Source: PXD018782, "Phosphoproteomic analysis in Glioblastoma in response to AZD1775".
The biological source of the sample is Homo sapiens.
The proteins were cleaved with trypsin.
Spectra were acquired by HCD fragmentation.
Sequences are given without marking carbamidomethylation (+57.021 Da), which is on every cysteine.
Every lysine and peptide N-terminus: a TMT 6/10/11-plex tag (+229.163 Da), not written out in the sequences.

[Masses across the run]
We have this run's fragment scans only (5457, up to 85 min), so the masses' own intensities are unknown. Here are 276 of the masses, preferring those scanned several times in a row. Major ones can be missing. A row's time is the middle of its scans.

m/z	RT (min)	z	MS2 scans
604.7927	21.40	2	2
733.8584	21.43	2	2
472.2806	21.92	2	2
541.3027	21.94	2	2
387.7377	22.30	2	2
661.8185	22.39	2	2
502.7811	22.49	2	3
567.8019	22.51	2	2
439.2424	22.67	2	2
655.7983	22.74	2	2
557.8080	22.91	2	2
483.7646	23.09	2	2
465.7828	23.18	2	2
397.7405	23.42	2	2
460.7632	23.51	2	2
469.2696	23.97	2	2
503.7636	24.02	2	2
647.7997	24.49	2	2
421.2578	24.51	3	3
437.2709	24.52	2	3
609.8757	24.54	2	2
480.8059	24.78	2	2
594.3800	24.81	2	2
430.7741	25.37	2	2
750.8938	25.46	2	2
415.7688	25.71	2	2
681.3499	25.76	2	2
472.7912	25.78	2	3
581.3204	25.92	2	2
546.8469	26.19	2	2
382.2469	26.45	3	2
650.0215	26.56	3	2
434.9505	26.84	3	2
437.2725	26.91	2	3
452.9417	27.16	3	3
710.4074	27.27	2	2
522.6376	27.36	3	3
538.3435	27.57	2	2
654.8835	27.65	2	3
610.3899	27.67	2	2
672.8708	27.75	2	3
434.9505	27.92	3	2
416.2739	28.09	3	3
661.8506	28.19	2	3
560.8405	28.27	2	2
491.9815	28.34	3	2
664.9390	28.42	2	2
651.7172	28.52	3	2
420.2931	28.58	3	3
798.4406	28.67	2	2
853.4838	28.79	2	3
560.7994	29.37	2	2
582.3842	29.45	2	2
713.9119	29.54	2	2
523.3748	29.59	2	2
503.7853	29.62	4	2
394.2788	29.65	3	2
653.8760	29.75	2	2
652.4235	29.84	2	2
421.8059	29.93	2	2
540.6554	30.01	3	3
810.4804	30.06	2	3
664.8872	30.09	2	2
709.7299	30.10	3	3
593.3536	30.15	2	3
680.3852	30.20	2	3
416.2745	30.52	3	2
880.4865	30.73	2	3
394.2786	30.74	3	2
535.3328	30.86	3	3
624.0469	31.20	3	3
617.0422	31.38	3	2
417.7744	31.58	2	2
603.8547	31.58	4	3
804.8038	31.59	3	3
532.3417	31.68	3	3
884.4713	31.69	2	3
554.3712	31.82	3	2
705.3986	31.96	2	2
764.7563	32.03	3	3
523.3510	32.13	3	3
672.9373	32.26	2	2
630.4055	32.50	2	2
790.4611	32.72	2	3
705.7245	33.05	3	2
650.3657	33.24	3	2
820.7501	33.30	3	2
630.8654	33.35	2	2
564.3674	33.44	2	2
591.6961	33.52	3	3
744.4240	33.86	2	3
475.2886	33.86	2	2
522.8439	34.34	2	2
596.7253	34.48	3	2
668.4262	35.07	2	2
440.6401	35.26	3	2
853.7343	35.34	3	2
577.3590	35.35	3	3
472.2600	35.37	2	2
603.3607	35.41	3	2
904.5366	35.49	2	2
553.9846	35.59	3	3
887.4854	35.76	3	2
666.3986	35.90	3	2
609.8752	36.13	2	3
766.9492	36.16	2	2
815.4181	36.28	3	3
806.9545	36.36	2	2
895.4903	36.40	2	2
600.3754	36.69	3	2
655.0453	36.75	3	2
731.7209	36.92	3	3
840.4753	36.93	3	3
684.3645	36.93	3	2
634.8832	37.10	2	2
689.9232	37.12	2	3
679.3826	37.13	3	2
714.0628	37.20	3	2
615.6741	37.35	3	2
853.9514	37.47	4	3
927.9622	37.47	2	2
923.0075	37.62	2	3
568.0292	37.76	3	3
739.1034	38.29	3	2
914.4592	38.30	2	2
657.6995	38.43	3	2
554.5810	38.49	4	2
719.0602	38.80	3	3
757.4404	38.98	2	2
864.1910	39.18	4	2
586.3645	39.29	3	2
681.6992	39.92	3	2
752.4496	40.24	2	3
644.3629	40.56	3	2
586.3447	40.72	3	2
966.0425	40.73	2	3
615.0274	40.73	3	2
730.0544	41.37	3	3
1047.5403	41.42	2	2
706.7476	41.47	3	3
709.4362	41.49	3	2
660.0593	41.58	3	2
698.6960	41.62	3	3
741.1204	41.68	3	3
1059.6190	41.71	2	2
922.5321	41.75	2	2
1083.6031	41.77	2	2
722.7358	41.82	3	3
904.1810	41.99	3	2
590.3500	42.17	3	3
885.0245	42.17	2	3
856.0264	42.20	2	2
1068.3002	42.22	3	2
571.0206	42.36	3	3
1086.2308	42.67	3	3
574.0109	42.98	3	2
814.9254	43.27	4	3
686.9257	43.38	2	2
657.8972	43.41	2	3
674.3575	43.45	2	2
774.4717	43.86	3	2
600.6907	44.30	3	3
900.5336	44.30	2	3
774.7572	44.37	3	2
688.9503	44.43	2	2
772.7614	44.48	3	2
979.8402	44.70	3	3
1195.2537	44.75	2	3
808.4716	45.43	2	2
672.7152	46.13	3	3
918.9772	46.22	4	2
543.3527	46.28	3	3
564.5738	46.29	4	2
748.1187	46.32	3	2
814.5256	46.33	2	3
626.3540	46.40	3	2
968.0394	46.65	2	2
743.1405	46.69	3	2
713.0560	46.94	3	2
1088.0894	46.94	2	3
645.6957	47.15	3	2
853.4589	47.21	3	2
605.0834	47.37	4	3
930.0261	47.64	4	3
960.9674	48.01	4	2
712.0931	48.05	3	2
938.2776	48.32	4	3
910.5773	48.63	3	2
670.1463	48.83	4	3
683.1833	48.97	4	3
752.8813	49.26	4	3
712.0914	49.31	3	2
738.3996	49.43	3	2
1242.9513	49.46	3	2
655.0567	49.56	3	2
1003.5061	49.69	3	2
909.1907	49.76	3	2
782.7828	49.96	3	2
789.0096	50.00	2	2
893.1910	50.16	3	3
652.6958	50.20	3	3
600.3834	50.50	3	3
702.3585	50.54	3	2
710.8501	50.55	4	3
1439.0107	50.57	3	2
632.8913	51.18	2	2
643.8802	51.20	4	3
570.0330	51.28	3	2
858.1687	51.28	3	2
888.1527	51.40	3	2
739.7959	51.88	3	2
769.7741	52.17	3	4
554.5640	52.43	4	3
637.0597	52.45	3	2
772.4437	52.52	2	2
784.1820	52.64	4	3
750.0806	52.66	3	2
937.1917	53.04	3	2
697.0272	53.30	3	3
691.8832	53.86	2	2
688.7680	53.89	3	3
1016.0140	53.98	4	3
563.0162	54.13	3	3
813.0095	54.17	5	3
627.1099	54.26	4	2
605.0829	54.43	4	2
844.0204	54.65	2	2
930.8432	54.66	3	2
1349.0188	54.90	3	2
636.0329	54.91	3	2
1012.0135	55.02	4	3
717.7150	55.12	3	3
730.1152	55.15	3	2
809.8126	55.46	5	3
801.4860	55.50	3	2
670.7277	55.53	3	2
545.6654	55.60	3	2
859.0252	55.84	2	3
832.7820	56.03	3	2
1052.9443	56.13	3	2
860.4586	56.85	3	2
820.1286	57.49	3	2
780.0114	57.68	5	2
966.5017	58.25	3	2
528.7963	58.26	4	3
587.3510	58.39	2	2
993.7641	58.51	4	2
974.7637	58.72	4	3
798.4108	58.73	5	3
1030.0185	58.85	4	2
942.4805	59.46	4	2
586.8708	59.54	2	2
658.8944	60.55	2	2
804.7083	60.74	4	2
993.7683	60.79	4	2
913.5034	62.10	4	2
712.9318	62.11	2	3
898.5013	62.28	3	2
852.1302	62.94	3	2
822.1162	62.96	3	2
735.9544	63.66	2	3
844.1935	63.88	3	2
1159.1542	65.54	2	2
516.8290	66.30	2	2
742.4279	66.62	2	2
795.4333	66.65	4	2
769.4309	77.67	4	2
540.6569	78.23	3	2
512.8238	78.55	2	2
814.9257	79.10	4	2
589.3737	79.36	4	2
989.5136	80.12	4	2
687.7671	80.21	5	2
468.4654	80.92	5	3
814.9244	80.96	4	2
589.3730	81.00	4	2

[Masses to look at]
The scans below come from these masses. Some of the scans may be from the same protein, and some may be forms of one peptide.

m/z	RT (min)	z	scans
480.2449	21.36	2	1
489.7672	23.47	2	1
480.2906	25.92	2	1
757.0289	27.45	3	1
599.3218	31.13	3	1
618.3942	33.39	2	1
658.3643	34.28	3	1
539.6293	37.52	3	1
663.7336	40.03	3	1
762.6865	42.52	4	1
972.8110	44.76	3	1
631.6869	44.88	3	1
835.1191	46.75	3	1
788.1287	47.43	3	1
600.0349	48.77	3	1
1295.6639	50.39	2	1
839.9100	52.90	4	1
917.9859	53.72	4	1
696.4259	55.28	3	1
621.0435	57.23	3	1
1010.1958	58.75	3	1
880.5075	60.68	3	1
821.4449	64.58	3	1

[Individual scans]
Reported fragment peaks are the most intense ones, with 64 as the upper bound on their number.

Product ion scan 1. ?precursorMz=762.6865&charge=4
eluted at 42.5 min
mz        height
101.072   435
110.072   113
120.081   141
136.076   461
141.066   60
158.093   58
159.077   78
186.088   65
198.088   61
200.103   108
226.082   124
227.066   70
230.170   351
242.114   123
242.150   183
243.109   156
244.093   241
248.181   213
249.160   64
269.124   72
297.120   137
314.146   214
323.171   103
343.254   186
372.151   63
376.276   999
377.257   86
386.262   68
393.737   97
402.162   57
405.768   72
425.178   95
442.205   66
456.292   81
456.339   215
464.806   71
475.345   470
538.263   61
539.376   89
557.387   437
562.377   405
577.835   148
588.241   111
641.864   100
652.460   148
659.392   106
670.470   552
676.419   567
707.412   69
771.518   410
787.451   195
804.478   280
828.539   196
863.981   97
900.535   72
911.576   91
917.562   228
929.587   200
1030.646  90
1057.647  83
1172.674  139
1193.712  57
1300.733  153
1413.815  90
Ion assignments:
376.28 → y1
475.35 → y2
562.38 → y3
676.42 → y4
804.48 → y5
917.56 → y6
1030.65 → y7
1193.71 → y8
343.25 → b1
456.34 → b2
557.39 → b3
670.47 → b4
771.52 → b5
828.54 → b6
929.59 → b7
1057.65 → b8
1172.67 → b9
1300.73 → b10
1413.82 → b11
659.39 → y4-NH3
787.45 → y5-NH3
393.74 → y5-H2O(2+)
900.54 → y6-NH3
539.38 → b3-H2O
652.46 → b4-H2O
911.58 → b7-H2O
141.07 → internal TG-H2O
158.09 → internal NA-CO
159.08 → internal TG
186.09 → internal NA
200.10 → internal AQ
242.15 → internal QI
243.11 → internal QN
244.09 → internal QD
314.15 → internal QNA
372.15 → internal QDQ
402.16 → internal GTQD
442.21 → internal QNAQ
101.07 → Q immonium
136.08 → Y immonium
230.17 → cleaved tag
Top candidate: IITITGTQDQIQNAQYLLQNSVK
P(correct): 99%
Protein: Heterogeneous nuclear ribonucleoprotein K (HNRNPK, P61978)

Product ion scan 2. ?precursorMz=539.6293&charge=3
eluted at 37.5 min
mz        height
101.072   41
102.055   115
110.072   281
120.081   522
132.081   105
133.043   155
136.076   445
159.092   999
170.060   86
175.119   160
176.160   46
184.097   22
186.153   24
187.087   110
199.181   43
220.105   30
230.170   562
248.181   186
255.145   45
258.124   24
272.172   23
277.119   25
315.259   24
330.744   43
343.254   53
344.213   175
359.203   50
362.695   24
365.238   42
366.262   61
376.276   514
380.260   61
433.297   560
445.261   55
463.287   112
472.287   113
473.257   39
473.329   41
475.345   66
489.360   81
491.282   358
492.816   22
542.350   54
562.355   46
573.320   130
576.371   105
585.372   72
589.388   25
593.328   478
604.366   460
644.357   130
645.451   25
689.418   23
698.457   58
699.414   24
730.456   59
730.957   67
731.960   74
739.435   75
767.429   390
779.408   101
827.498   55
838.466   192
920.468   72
Ion assignments:
376.28 → y1
433.30 → y2
593.33 → y3
779.41 → y4
344.21 → b1
491.28 → b2
604.37 → b3
767.43 → b4
838.47 → b5
463.29 → a2
576.37 → a3
739.44 → a4
258.12 → internal AW
120.08 → F immonium
133.04 → C(cam) immonium
136.08 → Y immonium
159.09 → W immonium
230.17 → cleaved tag
Top candidate: NFLYAWCGK
P(correct): 99%
Protein: ATP-dependent RNA helicase A (DHX9, Q08211)
Another precursor seems to contribute: ASGQAFELILSPR (3+), giving y1 175.12, y2 272.17, y3 359.20, b3 445.26, y4 472.29, b4 573.32, y5 585.37, b5 644.36, y6 698.46, y7 827.50, b7 920.47

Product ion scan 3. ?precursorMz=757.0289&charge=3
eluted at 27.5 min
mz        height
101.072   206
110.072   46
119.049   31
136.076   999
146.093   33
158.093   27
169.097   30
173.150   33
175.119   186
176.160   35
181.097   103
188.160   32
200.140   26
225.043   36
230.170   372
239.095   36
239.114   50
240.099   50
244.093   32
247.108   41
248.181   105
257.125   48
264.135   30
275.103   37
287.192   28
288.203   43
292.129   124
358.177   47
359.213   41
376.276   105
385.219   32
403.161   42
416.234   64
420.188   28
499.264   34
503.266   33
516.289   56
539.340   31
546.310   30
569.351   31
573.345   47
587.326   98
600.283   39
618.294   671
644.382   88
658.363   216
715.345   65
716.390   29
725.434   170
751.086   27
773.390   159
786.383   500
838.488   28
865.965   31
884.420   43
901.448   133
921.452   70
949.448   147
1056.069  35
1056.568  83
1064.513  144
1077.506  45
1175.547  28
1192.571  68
Ion assignments:
175.12 → y1
288.20 → y2
516.29 → y4
587.33 → y5
658.36 → y6
773.39 → y7
901.45 → y8
1064.51 → y9
1192.57 → y10
287.19 → b1
416.23 → b2
503.27 → b3
618.29 → b4
715.35 → b5
786.38 → b6
949.45 → b7
1077.51 → b8
158.09 → y1-NH3
385.22 → y3-NH3
499.26 → y4-NH3
884.42 → y8-NH3
1175.55 → y10-NH3
600.28 → b4-H2O
921.45 → a7
169.10 → internal PA
244.09 → internal QD
257.13 → internal QQ
264.14 → internal YQ-CO
292.13 → internal YQ
420.19 → internal YQQ
101.07 → Q immonium
136.08 → Y immonium
230.17 → cleaved tag
Top candidate: GESDPAYQQYQDAANNLR
P(correct): 99%
Protein: Protein disulfide-isomerase A4 (PDIA4, P13667)

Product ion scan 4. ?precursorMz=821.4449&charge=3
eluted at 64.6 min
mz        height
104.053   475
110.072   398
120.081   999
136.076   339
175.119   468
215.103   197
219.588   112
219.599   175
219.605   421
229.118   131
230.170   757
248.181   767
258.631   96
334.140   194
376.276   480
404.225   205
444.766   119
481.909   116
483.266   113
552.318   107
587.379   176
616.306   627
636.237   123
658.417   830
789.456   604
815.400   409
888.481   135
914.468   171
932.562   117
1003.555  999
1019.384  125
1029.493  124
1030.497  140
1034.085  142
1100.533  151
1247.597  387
Ion assignments:
175.12 → y1
404.23 → y3
616.31 → y5
815.40 → y7
914.47 → y8
1029.49 → y9
1100.53 → y10
1247.60 → y11
587.38 → b3
658.42 → b4
789.46 → b5
1003.56 → b7
215.10 → internal VD
334.14 → internal FAD
104.05 → M immonium
120.08 → F immonium
230.17 → cleaved tag
1030.50 → y9+i
Top candidate: MLIAMVDVIFADVAQPDQTR
P(correct): 90%
Protein: rRNA 2'-O-methyltransferase fibrillarin (FBL, P22087)

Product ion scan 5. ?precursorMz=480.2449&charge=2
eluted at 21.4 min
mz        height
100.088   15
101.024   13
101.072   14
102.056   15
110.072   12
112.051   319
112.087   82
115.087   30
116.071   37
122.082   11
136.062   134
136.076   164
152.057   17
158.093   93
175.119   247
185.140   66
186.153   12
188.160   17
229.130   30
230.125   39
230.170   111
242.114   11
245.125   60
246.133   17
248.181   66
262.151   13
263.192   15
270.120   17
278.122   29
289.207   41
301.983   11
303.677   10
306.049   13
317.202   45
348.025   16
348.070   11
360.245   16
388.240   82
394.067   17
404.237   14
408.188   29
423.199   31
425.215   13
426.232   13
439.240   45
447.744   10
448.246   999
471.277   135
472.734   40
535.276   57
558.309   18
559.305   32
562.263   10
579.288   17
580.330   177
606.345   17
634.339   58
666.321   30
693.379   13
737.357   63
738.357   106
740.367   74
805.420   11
Ion assignments: none made
Top candidate: unknown

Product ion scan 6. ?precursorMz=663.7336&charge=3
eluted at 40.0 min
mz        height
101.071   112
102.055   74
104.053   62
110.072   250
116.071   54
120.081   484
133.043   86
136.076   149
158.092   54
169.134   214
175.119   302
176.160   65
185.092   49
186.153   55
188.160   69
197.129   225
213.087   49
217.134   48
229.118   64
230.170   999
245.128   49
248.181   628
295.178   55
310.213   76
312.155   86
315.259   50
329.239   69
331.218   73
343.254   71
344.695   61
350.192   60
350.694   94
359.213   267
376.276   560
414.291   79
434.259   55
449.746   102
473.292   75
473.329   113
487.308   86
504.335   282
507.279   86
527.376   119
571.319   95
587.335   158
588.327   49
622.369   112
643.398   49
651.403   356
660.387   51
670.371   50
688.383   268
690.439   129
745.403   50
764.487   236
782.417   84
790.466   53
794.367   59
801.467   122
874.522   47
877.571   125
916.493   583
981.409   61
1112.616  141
Ion assignments:
376.28 → y1
504.34 → y2
651.40 → y3
764.49 → y4
877.57 → y5
473.29 → b3
587.34 → b4
688.38 → b5
801.47 → b6
916.49 → b7
1112.62 → b9
487.31 → y2-NH3
670.37 → b5-H2O
660.39 → a5
310.21 → internal PVI
312.16 → internal DPV
101.07 → Q immonium
120.08 → F immonium
230.17 → cleaved tag
Top candidate: SVGNTIDPVILFQK
P(correct): 99%
Protein: Microtubule-associated protein 1B (MAP1B, P46821)

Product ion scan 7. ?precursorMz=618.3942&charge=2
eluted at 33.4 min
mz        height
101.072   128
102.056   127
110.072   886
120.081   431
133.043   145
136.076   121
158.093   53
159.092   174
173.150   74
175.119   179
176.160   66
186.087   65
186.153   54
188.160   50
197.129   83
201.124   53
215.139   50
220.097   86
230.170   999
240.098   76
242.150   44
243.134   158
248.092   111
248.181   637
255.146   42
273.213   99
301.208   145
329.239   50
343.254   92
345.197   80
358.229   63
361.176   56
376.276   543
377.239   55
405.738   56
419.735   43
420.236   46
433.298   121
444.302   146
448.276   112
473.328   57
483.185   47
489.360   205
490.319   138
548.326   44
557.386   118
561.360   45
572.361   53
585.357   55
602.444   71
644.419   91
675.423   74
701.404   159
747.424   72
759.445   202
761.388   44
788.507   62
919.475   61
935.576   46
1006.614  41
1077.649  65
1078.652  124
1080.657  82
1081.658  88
Ion assignments:
376.28 → y1
489.36 → y2
675.42 → y4
788.51 → y5
935.58 → y6
301.21 → b1
448.28 → b2
561.36 → b3
747.42 → b5
273.21 → a1
102.06 → E immonium
120.08 → F immonium
230.17 → cleaved tag
Top candidate: AFLGELK
P(correct): 90%
Protein: DNA-dependent protein kinase catalytic subunit (PRKDC, P78527)

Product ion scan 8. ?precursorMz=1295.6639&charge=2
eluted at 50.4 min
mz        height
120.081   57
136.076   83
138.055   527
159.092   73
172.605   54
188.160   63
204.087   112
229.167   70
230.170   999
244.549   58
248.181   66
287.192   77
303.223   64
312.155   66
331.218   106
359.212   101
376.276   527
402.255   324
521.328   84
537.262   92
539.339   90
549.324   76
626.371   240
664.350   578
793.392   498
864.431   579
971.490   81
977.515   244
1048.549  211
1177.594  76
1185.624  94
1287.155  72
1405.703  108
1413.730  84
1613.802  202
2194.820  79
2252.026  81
Ion assignments:
376.28 → y1
539.34 → y2
626.37 → y3
971.49 → y6
1185.62 → y8
1413.73 → y10
1613.80 → y12
331.22 → b1
402.26 → b2
549.32 → b3
664.35 → b4
793.39 → b5
864.43 → b6
977.52 → b7
1048.55 → b8
1177.59 → b9
1405.70 → b11
303.22 → a1
521.33 → a3
1287.16 → p-NH3(2+)
120.08 → F immonium
136.08 → Y immonium
230.17 → cleaved tag
Top candidate: TAFDEAIAELDTLSEESYK
P(correct): 99%
Protein: 14-3-3 protein zeta/delta (YWHAZ, P63104)

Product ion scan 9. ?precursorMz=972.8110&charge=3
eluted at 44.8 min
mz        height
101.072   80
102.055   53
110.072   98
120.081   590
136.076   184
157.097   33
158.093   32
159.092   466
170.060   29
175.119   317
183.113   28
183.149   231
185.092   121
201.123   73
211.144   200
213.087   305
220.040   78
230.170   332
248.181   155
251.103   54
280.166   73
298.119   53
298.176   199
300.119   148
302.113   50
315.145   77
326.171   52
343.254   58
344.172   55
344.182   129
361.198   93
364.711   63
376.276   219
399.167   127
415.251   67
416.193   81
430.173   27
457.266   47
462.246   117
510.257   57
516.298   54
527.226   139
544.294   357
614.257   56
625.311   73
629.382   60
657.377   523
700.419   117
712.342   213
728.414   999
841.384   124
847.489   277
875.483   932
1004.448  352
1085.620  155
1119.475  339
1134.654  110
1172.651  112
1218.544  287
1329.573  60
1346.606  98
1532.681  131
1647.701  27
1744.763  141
Ion assignments:
175.12 → y1
361.20 → y2
462.25 → y3
625.31 → y4
712.34 → y5
841.38 → y6
1004.45 → y7
1119.48 → y8
1218.54 → y9
1346.61 → y10
1532.68 → y11
1647.70 → y12
1744.76 → y13
415.25 → b2
544.29 → b3
657.38 → b4
728.41 → b5
875.48 → b6
1085.62 → b8
1172.65 → b9
158.09 → y1-NH3
344.17 → y2-NH3
1329.57 → y10-NH3
516.30 → a3
629.38 → a4
700.42 → a5
847.49 → a6
157.10 → internal SP-CO
183.11 → internal LS-H2O
183.15 → internal PL-CO
185.09 → internal SP
201.12 → internal LS
211.14 → internal PL
213.09 → internal PD
251.10 → internal SY
280.17 → internal PLS-H2O
298.18 → internal PLS
300.12 → internal SPD
302.11 → internal DW
315.15 → internal WQ
399.17 → internal PDW
430.17 → internal DWQ
510.26 → internal PLSPD
527.23 → internal PDWQ
101.07 → Q immonium
102.06 → E immonium
120.08 → F immonium
136.08 → Y immonium
159.09 → W immonium
230.17 → cleaved tag
Top candidate: GQELAFPLSPDWQVDYESYTWR
P(correct): 99%
Protein: Elongation factor 1-gamma (EEF1G, P26641)

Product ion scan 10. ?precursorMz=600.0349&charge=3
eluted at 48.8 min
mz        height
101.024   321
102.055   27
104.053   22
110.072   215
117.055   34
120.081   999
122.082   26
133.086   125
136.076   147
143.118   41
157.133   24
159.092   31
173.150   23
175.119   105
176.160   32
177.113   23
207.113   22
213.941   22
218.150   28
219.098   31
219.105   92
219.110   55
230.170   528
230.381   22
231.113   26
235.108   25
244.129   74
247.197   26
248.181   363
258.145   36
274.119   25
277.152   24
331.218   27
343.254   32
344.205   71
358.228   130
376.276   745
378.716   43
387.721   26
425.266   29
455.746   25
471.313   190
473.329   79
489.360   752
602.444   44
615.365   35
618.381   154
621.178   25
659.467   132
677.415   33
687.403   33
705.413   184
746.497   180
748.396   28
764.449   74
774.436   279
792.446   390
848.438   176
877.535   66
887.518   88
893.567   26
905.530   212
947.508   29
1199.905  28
Ion assignments:
376.28 → y1
489.36 → y2
602.44 → y3
659.47 → y4
746.50 → y5
893.57 → y6
358.23 → b1
471.31 → b2
618.38 → b3
705.41 → b4
792.45 → b5
905.53 → b6
687.40 → b4-H2O
774.44 → b5-H2O
887.52 → b6-H2O
677.42 → a4
764.45 → a5
877.54 → a6
207.11 → internal FS-CO
235.11 → internal FS
258.15 → internal SGI
120.08 → F immonium
230.17 → cleaved tag
Top candidate: QLFSSLFSGILK
P(correct): 99%
Protein: DNA-dependent protein kinase catalytic subunit (PRKDC, P78527)

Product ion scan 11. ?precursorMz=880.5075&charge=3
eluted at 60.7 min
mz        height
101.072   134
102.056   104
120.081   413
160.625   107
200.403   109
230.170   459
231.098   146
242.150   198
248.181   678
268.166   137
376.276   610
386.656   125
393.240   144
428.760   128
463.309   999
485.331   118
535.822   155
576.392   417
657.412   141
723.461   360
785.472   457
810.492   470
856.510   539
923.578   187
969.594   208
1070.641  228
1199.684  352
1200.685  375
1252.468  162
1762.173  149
Ion assignments:
376.28 → y1
463.31 → y2
576.39 → y3
723.46 → y4
810.49 → y5
923.58 → y6
535.82 → y7(2+)
657.41 → b4
785.47 → b5
856.51 → b6
969.59 → b7
1070.64 → b8
1199.68 → b9
231.10 → internal TE
242.15 → internal IQ
101.07 → Q immonium
102.06 → E immonium
120.08 → F immonium
230.17 → cleaved tag
1200.69 → b9+i
Top candidate: LQSVQALTEIQEFISFISK
P(correct): 99%
Protein: DNA-dependent protein kinase catalytic subunit (PRKDC, P78527)

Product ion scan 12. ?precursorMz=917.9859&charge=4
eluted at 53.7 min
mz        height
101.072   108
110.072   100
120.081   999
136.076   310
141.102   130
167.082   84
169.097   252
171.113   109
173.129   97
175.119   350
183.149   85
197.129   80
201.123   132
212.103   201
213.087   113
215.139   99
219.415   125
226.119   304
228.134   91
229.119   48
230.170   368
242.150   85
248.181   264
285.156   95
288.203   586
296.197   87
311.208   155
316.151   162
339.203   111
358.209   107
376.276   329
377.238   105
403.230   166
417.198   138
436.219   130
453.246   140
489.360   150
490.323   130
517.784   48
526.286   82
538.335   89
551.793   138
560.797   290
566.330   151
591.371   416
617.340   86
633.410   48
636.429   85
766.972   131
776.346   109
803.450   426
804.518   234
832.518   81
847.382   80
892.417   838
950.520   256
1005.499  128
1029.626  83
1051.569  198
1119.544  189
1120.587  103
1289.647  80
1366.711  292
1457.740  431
Ion assignments:
175.12 → y1
288.20 → y2
403.23 → y3
892.42 → y7
1005.50 → y8
1119.54 → y9
1289.65 → y11
1457.74 → y13
377.24 → b1
490.32 → b2
591.37 → b3
803.45 → b5
950.52 → b6
1051.57 → b7
1366.71 → b10
1120.59 → b8-H2O
141.10 → internal PA-CO
169.10 → internal PA
171.11 → internal GI
173.13 → internal SL-CO
197.13 → internal LT-H2O
201.12 → internal SL
212.10 → internal PN
213.09 → internal PD
215.14 → internal LT
226.12 → internal PAG
228.13 → internal IN
229.12 → internal LD
242.15 → internal AGI
285.16 → internal GIN
316.15 → internal SLD
339.20 → internal GIPA
417.20 → internal TSLD
453.25 → internal PAGIN
566.33 → internal PAGINI
120.08 → F immonium
136.08 → Y immonium
230.17 → cleaved tag
Top candidate: FLTPDFTSLDVLTFAGSGIPAGINIPNYDDLR
P(correct): 90%
Protein: Dipeptidyl peptidase 3 (DPP3, Q9NY33)

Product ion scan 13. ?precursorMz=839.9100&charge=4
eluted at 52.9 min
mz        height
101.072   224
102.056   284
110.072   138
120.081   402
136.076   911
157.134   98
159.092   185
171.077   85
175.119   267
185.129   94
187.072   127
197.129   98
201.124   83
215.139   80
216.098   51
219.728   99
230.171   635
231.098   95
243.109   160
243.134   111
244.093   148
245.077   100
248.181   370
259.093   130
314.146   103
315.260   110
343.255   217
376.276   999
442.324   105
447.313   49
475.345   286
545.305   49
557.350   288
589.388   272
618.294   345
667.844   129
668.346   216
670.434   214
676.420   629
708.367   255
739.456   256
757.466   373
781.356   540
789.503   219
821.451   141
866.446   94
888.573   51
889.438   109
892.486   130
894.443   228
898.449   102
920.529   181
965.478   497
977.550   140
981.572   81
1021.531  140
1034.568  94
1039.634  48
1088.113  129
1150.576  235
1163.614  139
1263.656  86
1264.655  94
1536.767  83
Ion assignments:
175.12 → y1
545.31 → y4
708.37 → y5
821.45 → y6
892.49 → y7
1021.53 → y8
1150.58 → y9
1263.66 → y10
618.29 → b4
781.36 → b5
894.44 → b6
965.48 → b7
866.45 → a6
244.09 → internal GAD
101.07 → Q immonium
102.06 → E immonium
136.08 → Y immonium
230.17 → cleaved tag
1264.66 → y10+i
Top candidate: TGDDYIAIGADEEELGSQIEEAIYQEIR
P(correct): 90%
Protein: Transcription elongation factor A protein 1 (TCEA1, P23193)

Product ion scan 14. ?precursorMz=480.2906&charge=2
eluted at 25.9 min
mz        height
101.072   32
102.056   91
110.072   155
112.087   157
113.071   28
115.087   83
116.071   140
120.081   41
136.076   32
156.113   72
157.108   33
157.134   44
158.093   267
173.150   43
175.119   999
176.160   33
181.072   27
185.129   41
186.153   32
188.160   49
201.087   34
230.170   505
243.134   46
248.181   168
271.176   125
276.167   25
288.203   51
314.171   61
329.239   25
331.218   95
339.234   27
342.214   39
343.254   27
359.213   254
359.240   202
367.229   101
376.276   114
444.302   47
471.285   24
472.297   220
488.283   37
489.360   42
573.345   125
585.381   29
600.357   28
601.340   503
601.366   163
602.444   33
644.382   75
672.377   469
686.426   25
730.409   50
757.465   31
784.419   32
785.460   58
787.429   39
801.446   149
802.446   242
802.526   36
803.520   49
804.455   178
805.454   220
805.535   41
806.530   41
Ion assignments: none made
Top candidate: unknown

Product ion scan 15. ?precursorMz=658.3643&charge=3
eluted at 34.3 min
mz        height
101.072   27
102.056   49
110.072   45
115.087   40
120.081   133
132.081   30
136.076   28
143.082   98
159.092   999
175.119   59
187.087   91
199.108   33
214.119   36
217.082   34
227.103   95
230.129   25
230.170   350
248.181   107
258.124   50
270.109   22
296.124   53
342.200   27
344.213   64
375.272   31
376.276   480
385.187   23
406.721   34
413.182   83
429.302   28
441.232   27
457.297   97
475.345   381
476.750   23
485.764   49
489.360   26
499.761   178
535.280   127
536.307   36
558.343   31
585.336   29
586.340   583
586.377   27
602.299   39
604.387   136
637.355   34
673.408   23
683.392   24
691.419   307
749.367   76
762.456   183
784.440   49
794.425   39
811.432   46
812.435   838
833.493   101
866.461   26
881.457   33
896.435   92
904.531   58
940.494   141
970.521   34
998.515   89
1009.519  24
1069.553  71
Ion assignments:
376.28 → y1
475.35 → y2
604.39 → y3
691.42 → y4
762.46 → y5
833.49 → y6
904.53 → y7
344.21 → b1
457.30 → b2
586.34 → b3
683.39 → b4
812.44 → b5
998.52 → b6
1069.55 → b7
586.38 → y3-H2O
673.41 → y4-H2O
794.43 → b5-H2O
429.30 → a2
558.34 → a3
784.44 → a5
970.52 → a6
115.09 → internal AA-CO
143.08 → internal AA
199.11 → internal EP-CO
214.12 → internal AAA
217.08 → internal SE
227.10 → internal EP
230.13 → internal WA-CO
258.12 → internal WA
413.18 → internal PEW
102.06 → E immonium
159.09 → W immonium
230.17 → cleaved tag
Top candidate: NLEPEWAAAASEVK
P(correct): 99%
Protein: Protein disulfide-isomerase A6 (PDIA6, Q15084)

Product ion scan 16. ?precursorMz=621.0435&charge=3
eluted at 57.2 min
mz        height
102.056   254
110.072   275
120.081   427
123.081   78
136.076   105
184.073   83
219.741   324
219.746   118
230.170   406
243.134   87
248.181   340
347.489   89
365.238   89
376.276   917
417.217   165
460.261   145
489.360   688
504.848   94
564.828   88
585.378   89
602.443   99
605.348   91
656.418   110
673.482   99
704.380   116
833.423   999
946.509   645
Ion assignments:
376.28 → y1
489.36 → y2
602.44 → y3
673.48 → y4
460.26 → b2
704.38 → b4
833.42 → b5
946.51 → b6
243.13 → internal EL
102.06 → E immonium
120.08 → F immonium
230.17 → cleaved tag
Top candidate: ETPFELIEALLK
P(correct): 99%
Protein: ATP-dependent RNA helicase A (DHX9, Q08211)

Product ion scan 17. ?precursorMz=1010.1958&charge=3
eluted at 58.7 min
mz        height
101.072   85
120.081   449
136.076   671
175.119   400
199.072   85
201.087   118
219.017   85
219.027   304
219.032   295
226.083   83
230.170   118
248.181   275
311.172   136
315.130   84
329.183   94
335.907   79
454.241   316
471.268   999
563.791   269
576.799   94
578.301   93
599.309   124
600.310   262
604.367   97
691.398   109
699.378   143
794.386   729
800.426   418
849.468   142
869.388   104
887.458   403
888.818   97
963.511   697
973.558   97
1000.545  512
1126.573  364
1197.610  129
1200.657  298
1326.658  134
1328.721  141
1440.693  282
Ion assignments:
175.12 → y1
471.27 → y4
600.31 → y5
699.38 → y6
800.43 → y7
887.46 → y8
1000.55 → y9
1200.66 → y11
1328.72 → y12
604.37 → b3
691.40 → b4
849.47 → b6
963.51 → b7
1126.57 → b8
1197.61 → b9
1326.66 → b10
1440.69 → b11
454.24 → y4-NH3
201.09 → internal AE
311.17 → internal IQS-H2O
315.13 → internal AEN
329.18 → internal IQS
101.07 → Q immonium
120.08 → F immonium
136.08 → Y immonium
230.17 → cleaved tag
Top candidate: VFQSSANYAENFIQSIISTVEPAQR
P(correct): 99%
Protein: Phosphoglucomutase-1 (PGM1, P36871)

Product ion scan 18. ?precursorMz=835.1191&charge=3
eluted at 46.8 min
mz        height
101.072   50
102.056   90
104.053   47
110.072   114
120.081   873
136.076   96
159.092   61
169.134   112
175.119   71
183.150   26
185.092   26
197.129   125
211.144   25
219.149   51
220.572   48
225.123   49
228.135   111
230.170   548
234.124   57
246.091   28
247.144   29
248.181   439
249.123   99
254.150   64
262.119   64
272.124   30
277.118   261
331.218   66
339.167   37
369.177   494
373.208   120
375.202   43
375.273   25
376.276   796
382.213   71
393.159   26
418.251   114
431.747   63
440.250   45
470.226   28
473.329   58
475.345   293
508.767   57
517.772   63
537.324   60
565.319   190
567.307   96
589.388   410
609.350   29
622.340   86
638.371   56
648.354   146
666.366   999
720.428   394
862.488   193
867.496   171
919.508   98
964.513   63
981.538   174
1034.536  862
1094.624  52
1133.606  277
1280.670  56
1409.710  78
Ion assignments:
376.28 → y1
475.35 → y2
589.39 → y3
720.43 → y4
867.50 → y5
981.54 → y6
1094.62 → y7
331.22 → b1
418.25 → b2
565.32 → b3
666.37 → b4
862.49 → b6
919.51 → b7
1034.54 → b8
1133.61 → b9
1280.67 → b10
1409.71 → b11
964.51 → y6-NH3
648.35 → b4-H2O
537.32 → a3
638.37 → a4
169.13 → internal PV-CO
197.13 → internal PV
219.15 → internal VF-CO
228.14 → internal LN
234.12 → internal NF-CO
246.09 → internal MN
247.14 → internal VF
249.12 → internal FT
254.15 → internal PVG
262.12 → internal NF
272.12 → internal VGD
277.12 → internal FE
369.18 → internal PVGD
375.20 → internal LNF
393.16 → internal NFM
102.06 → E immonium
104.05 → M immonium
120.08 → F immonium
230.17 → cleaved tag
Top candidate: TSFTPVGDVFELNFMNVK
P(correct): 99%
Protein: Dolichyl-diphosphooligosaccharide--protein glycosyltransferase subunit 2 (RPN2, P04844)

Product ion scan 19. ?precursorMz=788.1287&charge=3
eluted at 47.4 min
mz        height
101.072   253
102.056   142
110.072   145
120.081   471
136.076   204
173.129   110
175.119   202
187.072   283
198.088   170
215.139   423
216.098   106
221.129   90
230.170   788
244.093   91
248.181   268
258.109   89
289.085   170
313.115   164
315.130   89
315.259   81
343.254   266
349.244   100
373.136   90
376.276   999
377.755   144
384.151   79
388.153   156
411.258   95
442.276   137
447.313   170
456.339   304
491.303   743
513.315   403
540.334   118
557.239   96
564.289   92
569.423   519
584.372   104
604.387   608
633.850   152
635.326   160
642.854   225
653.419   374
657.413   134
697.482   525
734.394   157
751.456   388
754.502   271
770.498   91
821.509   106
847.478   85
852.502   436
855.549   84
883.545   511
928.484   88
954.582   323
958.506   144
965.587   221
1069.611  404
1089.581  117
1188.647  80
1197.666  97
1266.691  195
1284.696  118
Ion assignments:
376.28 → y1
491.30 → y2
604.39 → y3
751.46 → y4
852.50 → y5
965.59 → y6
343.25 → b1
456.34 → b2
569.42 → b3
697.48 → b4
754.50 → b5
883.55 → b6
954.58 → b7
1069.61 → b8
1197.67 → b9
1284.70 → b10
1266.69 → b10-H2O
315.26 → a1
855.55 → a6
187.07 → internal GE
198.09 → internal QS-H2O
215.14 → internal LT
216.10 → internal QS
244.09 → internal DQ
258.11 → internal GEA
315.13 → internal QGE
373.14 → internal GEAD
101.07 → Q immonium
102.06 → E immonium
120.08 → F immonium
230.17 → cleaved tag
Top candidate: LLLQGEADQSLLTFIDK
P(correct): 99%
Protein: DNA-dependent protein kinase catalytic subunit (PRKDC, P78527)

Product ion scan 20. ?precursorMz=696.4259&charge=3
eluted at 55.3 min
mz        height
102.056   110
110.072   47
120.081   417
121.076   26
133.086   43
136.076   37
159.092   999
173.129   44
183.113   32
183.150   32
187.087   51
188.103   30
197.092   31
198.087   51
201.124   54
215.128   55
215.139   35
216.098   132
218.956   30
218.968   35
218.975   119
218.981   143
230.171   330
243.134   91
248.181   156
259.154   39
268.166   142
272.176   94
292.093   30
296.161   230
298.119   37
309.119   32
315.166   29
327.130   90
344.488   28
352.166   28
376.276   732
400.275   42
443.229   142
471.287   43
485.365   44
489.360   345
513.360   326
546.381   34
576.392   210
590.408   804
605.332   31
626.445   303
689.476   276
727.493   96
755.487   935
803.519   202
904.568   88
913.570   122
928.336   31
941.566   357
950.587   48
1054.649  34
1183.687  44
Ion assignments:
376.28 → y1
489.36 → y2
590.41 → y3
689.48 → y4
904.57 → y6
400.28 → b2
513.36 → b3
626.45 → b4
755.49 → b5
941.57 → b6
1054.65 → b7
1183.69 → b8
485.37 → a3
727.49 → a5
913.57 → a6
173.13 → internal TV-CO
183.11 → internal TV-H2O
188.10 → internal NT-CO
198.09 → internal NT-H2O
201.12 → internal TV
215.14 → internal TL
216.10 → internal NT
243.13 → internal IE
315.17 → internal NTV
102.06 → E immonium
159.09 → W immonium
230.17 → cleaved tag
Top candidate: LGLIEWLENTVTLK
P(correct): 99%
Protein: DNA-dependent protein kinase catalytic subunit (PRKDC, P78527)

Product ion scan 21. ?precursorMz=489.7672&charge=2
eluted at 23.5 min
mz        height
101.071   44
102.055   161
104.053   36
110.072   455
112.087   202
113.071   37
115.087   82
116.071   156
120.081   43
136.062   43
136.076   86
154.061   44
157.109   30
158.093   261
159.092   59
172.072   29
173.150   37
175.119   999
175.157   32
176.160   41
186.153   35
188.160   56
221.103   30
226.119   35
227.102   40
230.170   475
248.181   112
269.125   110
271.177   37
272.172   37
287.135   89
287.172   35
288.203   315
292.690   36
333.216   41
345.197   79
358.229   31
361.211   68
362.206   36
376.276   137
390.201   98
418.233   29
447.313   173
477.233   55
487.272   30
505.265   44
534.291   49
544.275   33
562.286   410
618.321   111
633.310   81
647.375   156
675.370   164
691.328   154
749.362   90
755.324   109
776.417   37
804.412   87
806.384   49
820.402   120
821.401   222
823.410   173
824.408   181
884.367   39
Ion assignments:
175.12 → y1
618.32 → y6
361.21 → b1
418.23 → b2
505.27 → b3
562.29 → b4
675.37 → b5
804.41 → b6
157.11 → y1-H2O
158.09 → y1-NH3
287.14 → y2-NH3
544.28 → b4-H2O
333.22 → a1
534.29 → a4
647.38 → a5
776.42 → a6
102.06 → E immonium
104.05 → M immonium
112.09 → R-NH3 immonium
230.17 → cleaved tag
Top candidate: MGSGIER
P(correct): 99%
Protein: Heterogeneous nuclear ribonucleoprotein M (HNRNPM, P52272)

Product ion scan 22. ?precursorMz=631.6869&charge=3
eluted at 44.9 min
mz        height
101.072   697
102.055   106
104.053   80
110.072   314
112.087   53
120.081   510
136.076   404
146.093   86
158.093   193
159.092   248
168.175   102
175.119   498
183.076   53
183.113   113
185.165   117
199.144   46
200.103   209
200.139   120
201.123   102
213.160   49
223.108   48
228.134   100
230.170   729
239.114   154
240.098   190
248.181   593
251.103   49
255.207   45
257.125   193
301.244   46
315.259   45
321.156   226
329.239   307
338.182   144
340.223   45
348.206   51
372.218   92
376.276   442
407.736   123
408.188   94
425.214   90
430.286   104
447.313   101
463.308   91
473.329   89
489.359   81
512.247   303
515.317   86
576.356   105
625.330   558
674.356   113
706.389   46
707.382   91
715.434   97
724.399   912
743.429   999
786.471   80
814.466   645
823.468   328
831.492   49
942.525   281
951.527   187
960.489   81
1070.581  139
Ion assignments:
175.12 → y1
338.18 → y2
425.21 → y3
512.25 → y4
625.33 → y5
724.40 → y6
823.47 → y7
951.53 → y8
329.24 → b1
515.32 → b2
743.43 → b4
814.47 → b5
942.53 → b6
1070.58 → b7
158.09 → y1-NH3
321.16 → y2-NH3
408.19 → y3-NH3
706.39 → y6-H2O
301.24 → a1
715.43 → a4
786.47 → a5
183.11 → internal LS-H2O
185.17 → internal VL-CO
199.14 → internal VV
200.10 → internal AQ
200.14 → internal QV-CO
201.12 → internal LS
213.16 → internal VL
223.11 → internal SY-CO
228.13 → internal QV
251.10 → internal SY
257.13 → internal QQ
101.07 → Q immonium
112.09 → R-NH3 immonium
136.08 → Y immonium
159.09 → W immonium
230.17 → cleaved tag
Top candidate: VWDLAQQVVLSSYR
P(correct): 99%
Protein: Methylosome protein WDR77 (WDR77, Q9BQA1)

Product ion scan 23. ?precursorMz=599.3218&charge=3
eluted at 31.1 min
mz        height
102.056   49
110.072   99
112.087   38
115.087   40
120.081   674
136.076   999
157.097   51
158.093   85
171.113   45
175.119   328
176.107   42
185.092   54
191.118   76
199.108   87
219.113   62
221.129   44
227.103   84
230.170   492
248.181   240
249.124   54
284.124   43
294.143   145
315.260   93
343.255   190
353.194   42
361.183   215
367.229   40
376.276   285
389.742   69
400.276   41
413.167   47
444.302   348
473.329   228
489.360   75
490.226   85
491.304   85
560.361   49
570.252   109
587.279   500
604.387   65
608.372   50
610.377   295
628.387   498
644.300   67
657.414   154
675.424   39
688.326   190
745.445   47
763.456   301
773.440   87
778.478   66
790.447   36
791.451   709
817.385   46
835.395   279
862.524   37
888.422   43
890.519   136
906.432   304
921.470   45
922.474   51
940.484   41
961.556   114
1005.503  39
Ion assignments:
175.12 → y1
361.18 → y3
490.23 → y4
587.28 → y5
294.14 → y5(2+)
688.33 → y6
835.40 → y7
906.43 → y8
1005.50 → y9
343.26 → b1
444.30 → b2
628.39 → b4
791.45 → b5
890.52 → b6
961.56 → b7
158.09 → y1-NH3
570.25 → y5-NH3
817.39 → y7-H2O
888.42 → y8-H2O
610.38 → b4-H2O
773.44 → b5-H2O
315.26 → a1
763.46 → a5
862.52 → a6
157.10 → internal PS-CO
171.11 → internal VA
185.09 → internal PS
191.12 → internal AF-CO
199.11 → internal TP
219.11 → internal AF
221.13 → internal FT-CO
227.10 → internal PE
249.12 → internal FT
284.12 → internal PEG
413.17 → internal PEGE
102.06 → E immonium
112.09 → R-NH3 immonium
120.08 → F immonium
136.08 → Y immonium
230.17 → cleaved tag
Top candidate: ITPSYVAFTPEGER
P(correct): 99%
Protein: Endoplasmic reticulum chaperone BiP (HSPA5, P11021)

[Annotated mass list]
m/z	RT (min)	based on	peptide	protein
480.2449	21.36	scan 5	unknown	-
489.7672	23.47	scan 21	MGSGIER	HNRNPM
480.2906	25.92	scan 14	unknown	-
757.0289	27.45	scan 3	GESDPAYQQYQDAANNLR	PDIA4
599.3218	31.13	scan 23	ITPSYVAFTPEGER	HSPA5
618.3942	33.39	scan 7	AFLGELK	PRKDC
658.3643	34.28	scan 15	NLEPEWAAAASEVK	PDIA6
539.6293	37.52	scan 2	NFLYAWCGK	DHX9
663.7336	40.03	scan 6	SVGNTIDPVILFQK	MAP1B
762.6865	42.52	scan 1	IITITGTQDQIQNAQYLLQNSVK	HNRNPK
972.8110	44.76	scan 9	GQELAFPLSPDWQVDYESYTWR	EEF1G
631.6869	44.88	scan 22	VWDLAQQVVLSSYR	WDR77
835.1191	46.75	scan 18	TSFTPVGDVFELNFMNVK	RPN2
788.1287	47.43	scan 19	LLLQGEADQSLLTFIDK	PRKDC
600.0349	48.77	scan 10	QLFSSLFSGILK	PRKDC
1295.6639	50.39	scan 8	TAFDEAIAELDTLSEESYK	YWHAZ
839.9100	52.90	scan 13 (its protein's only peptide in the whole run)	TGDDYIAIGADEEELGSQIEEAIYQEIR	TCEA1 (rests on one peptide)
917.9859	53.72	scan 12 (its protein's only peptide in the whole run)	FLTPDFTSLDVLTFAGSGIPAGINIPNYDDLR	DPP3 (rests on one peptide)
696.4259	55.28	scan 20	LGLIEWLENTVTLK	PRKDC
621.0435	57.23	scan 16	ETPFELIEALLK	DHX9
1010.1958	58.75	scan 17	VFQSSANYAENFIQSIISTVEPAQR	PGM1
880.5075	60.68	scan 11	LQSVQALTEIQEFISFISK	PRKDC
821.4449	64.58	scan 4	MLIAMVDVIFADVAQPDQTR	FBL

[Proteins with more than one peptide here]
- Scans 2 and 16: 2 peptides of ATP-dependent RNA helicase A (DHX9, Q08211). These scans cover residues 6-14 and 631-642 of its 1270 residues.
- Scans 7, 10, 11, 19 and 20: 5 peptides of DNA-dependent protein kinase catalytic subunit (PRKDC, P78527). These scans cover residues 199-205, 2807-2818, 3051-3067, 3129-3147 and 3800-3813 of its 4128 residues.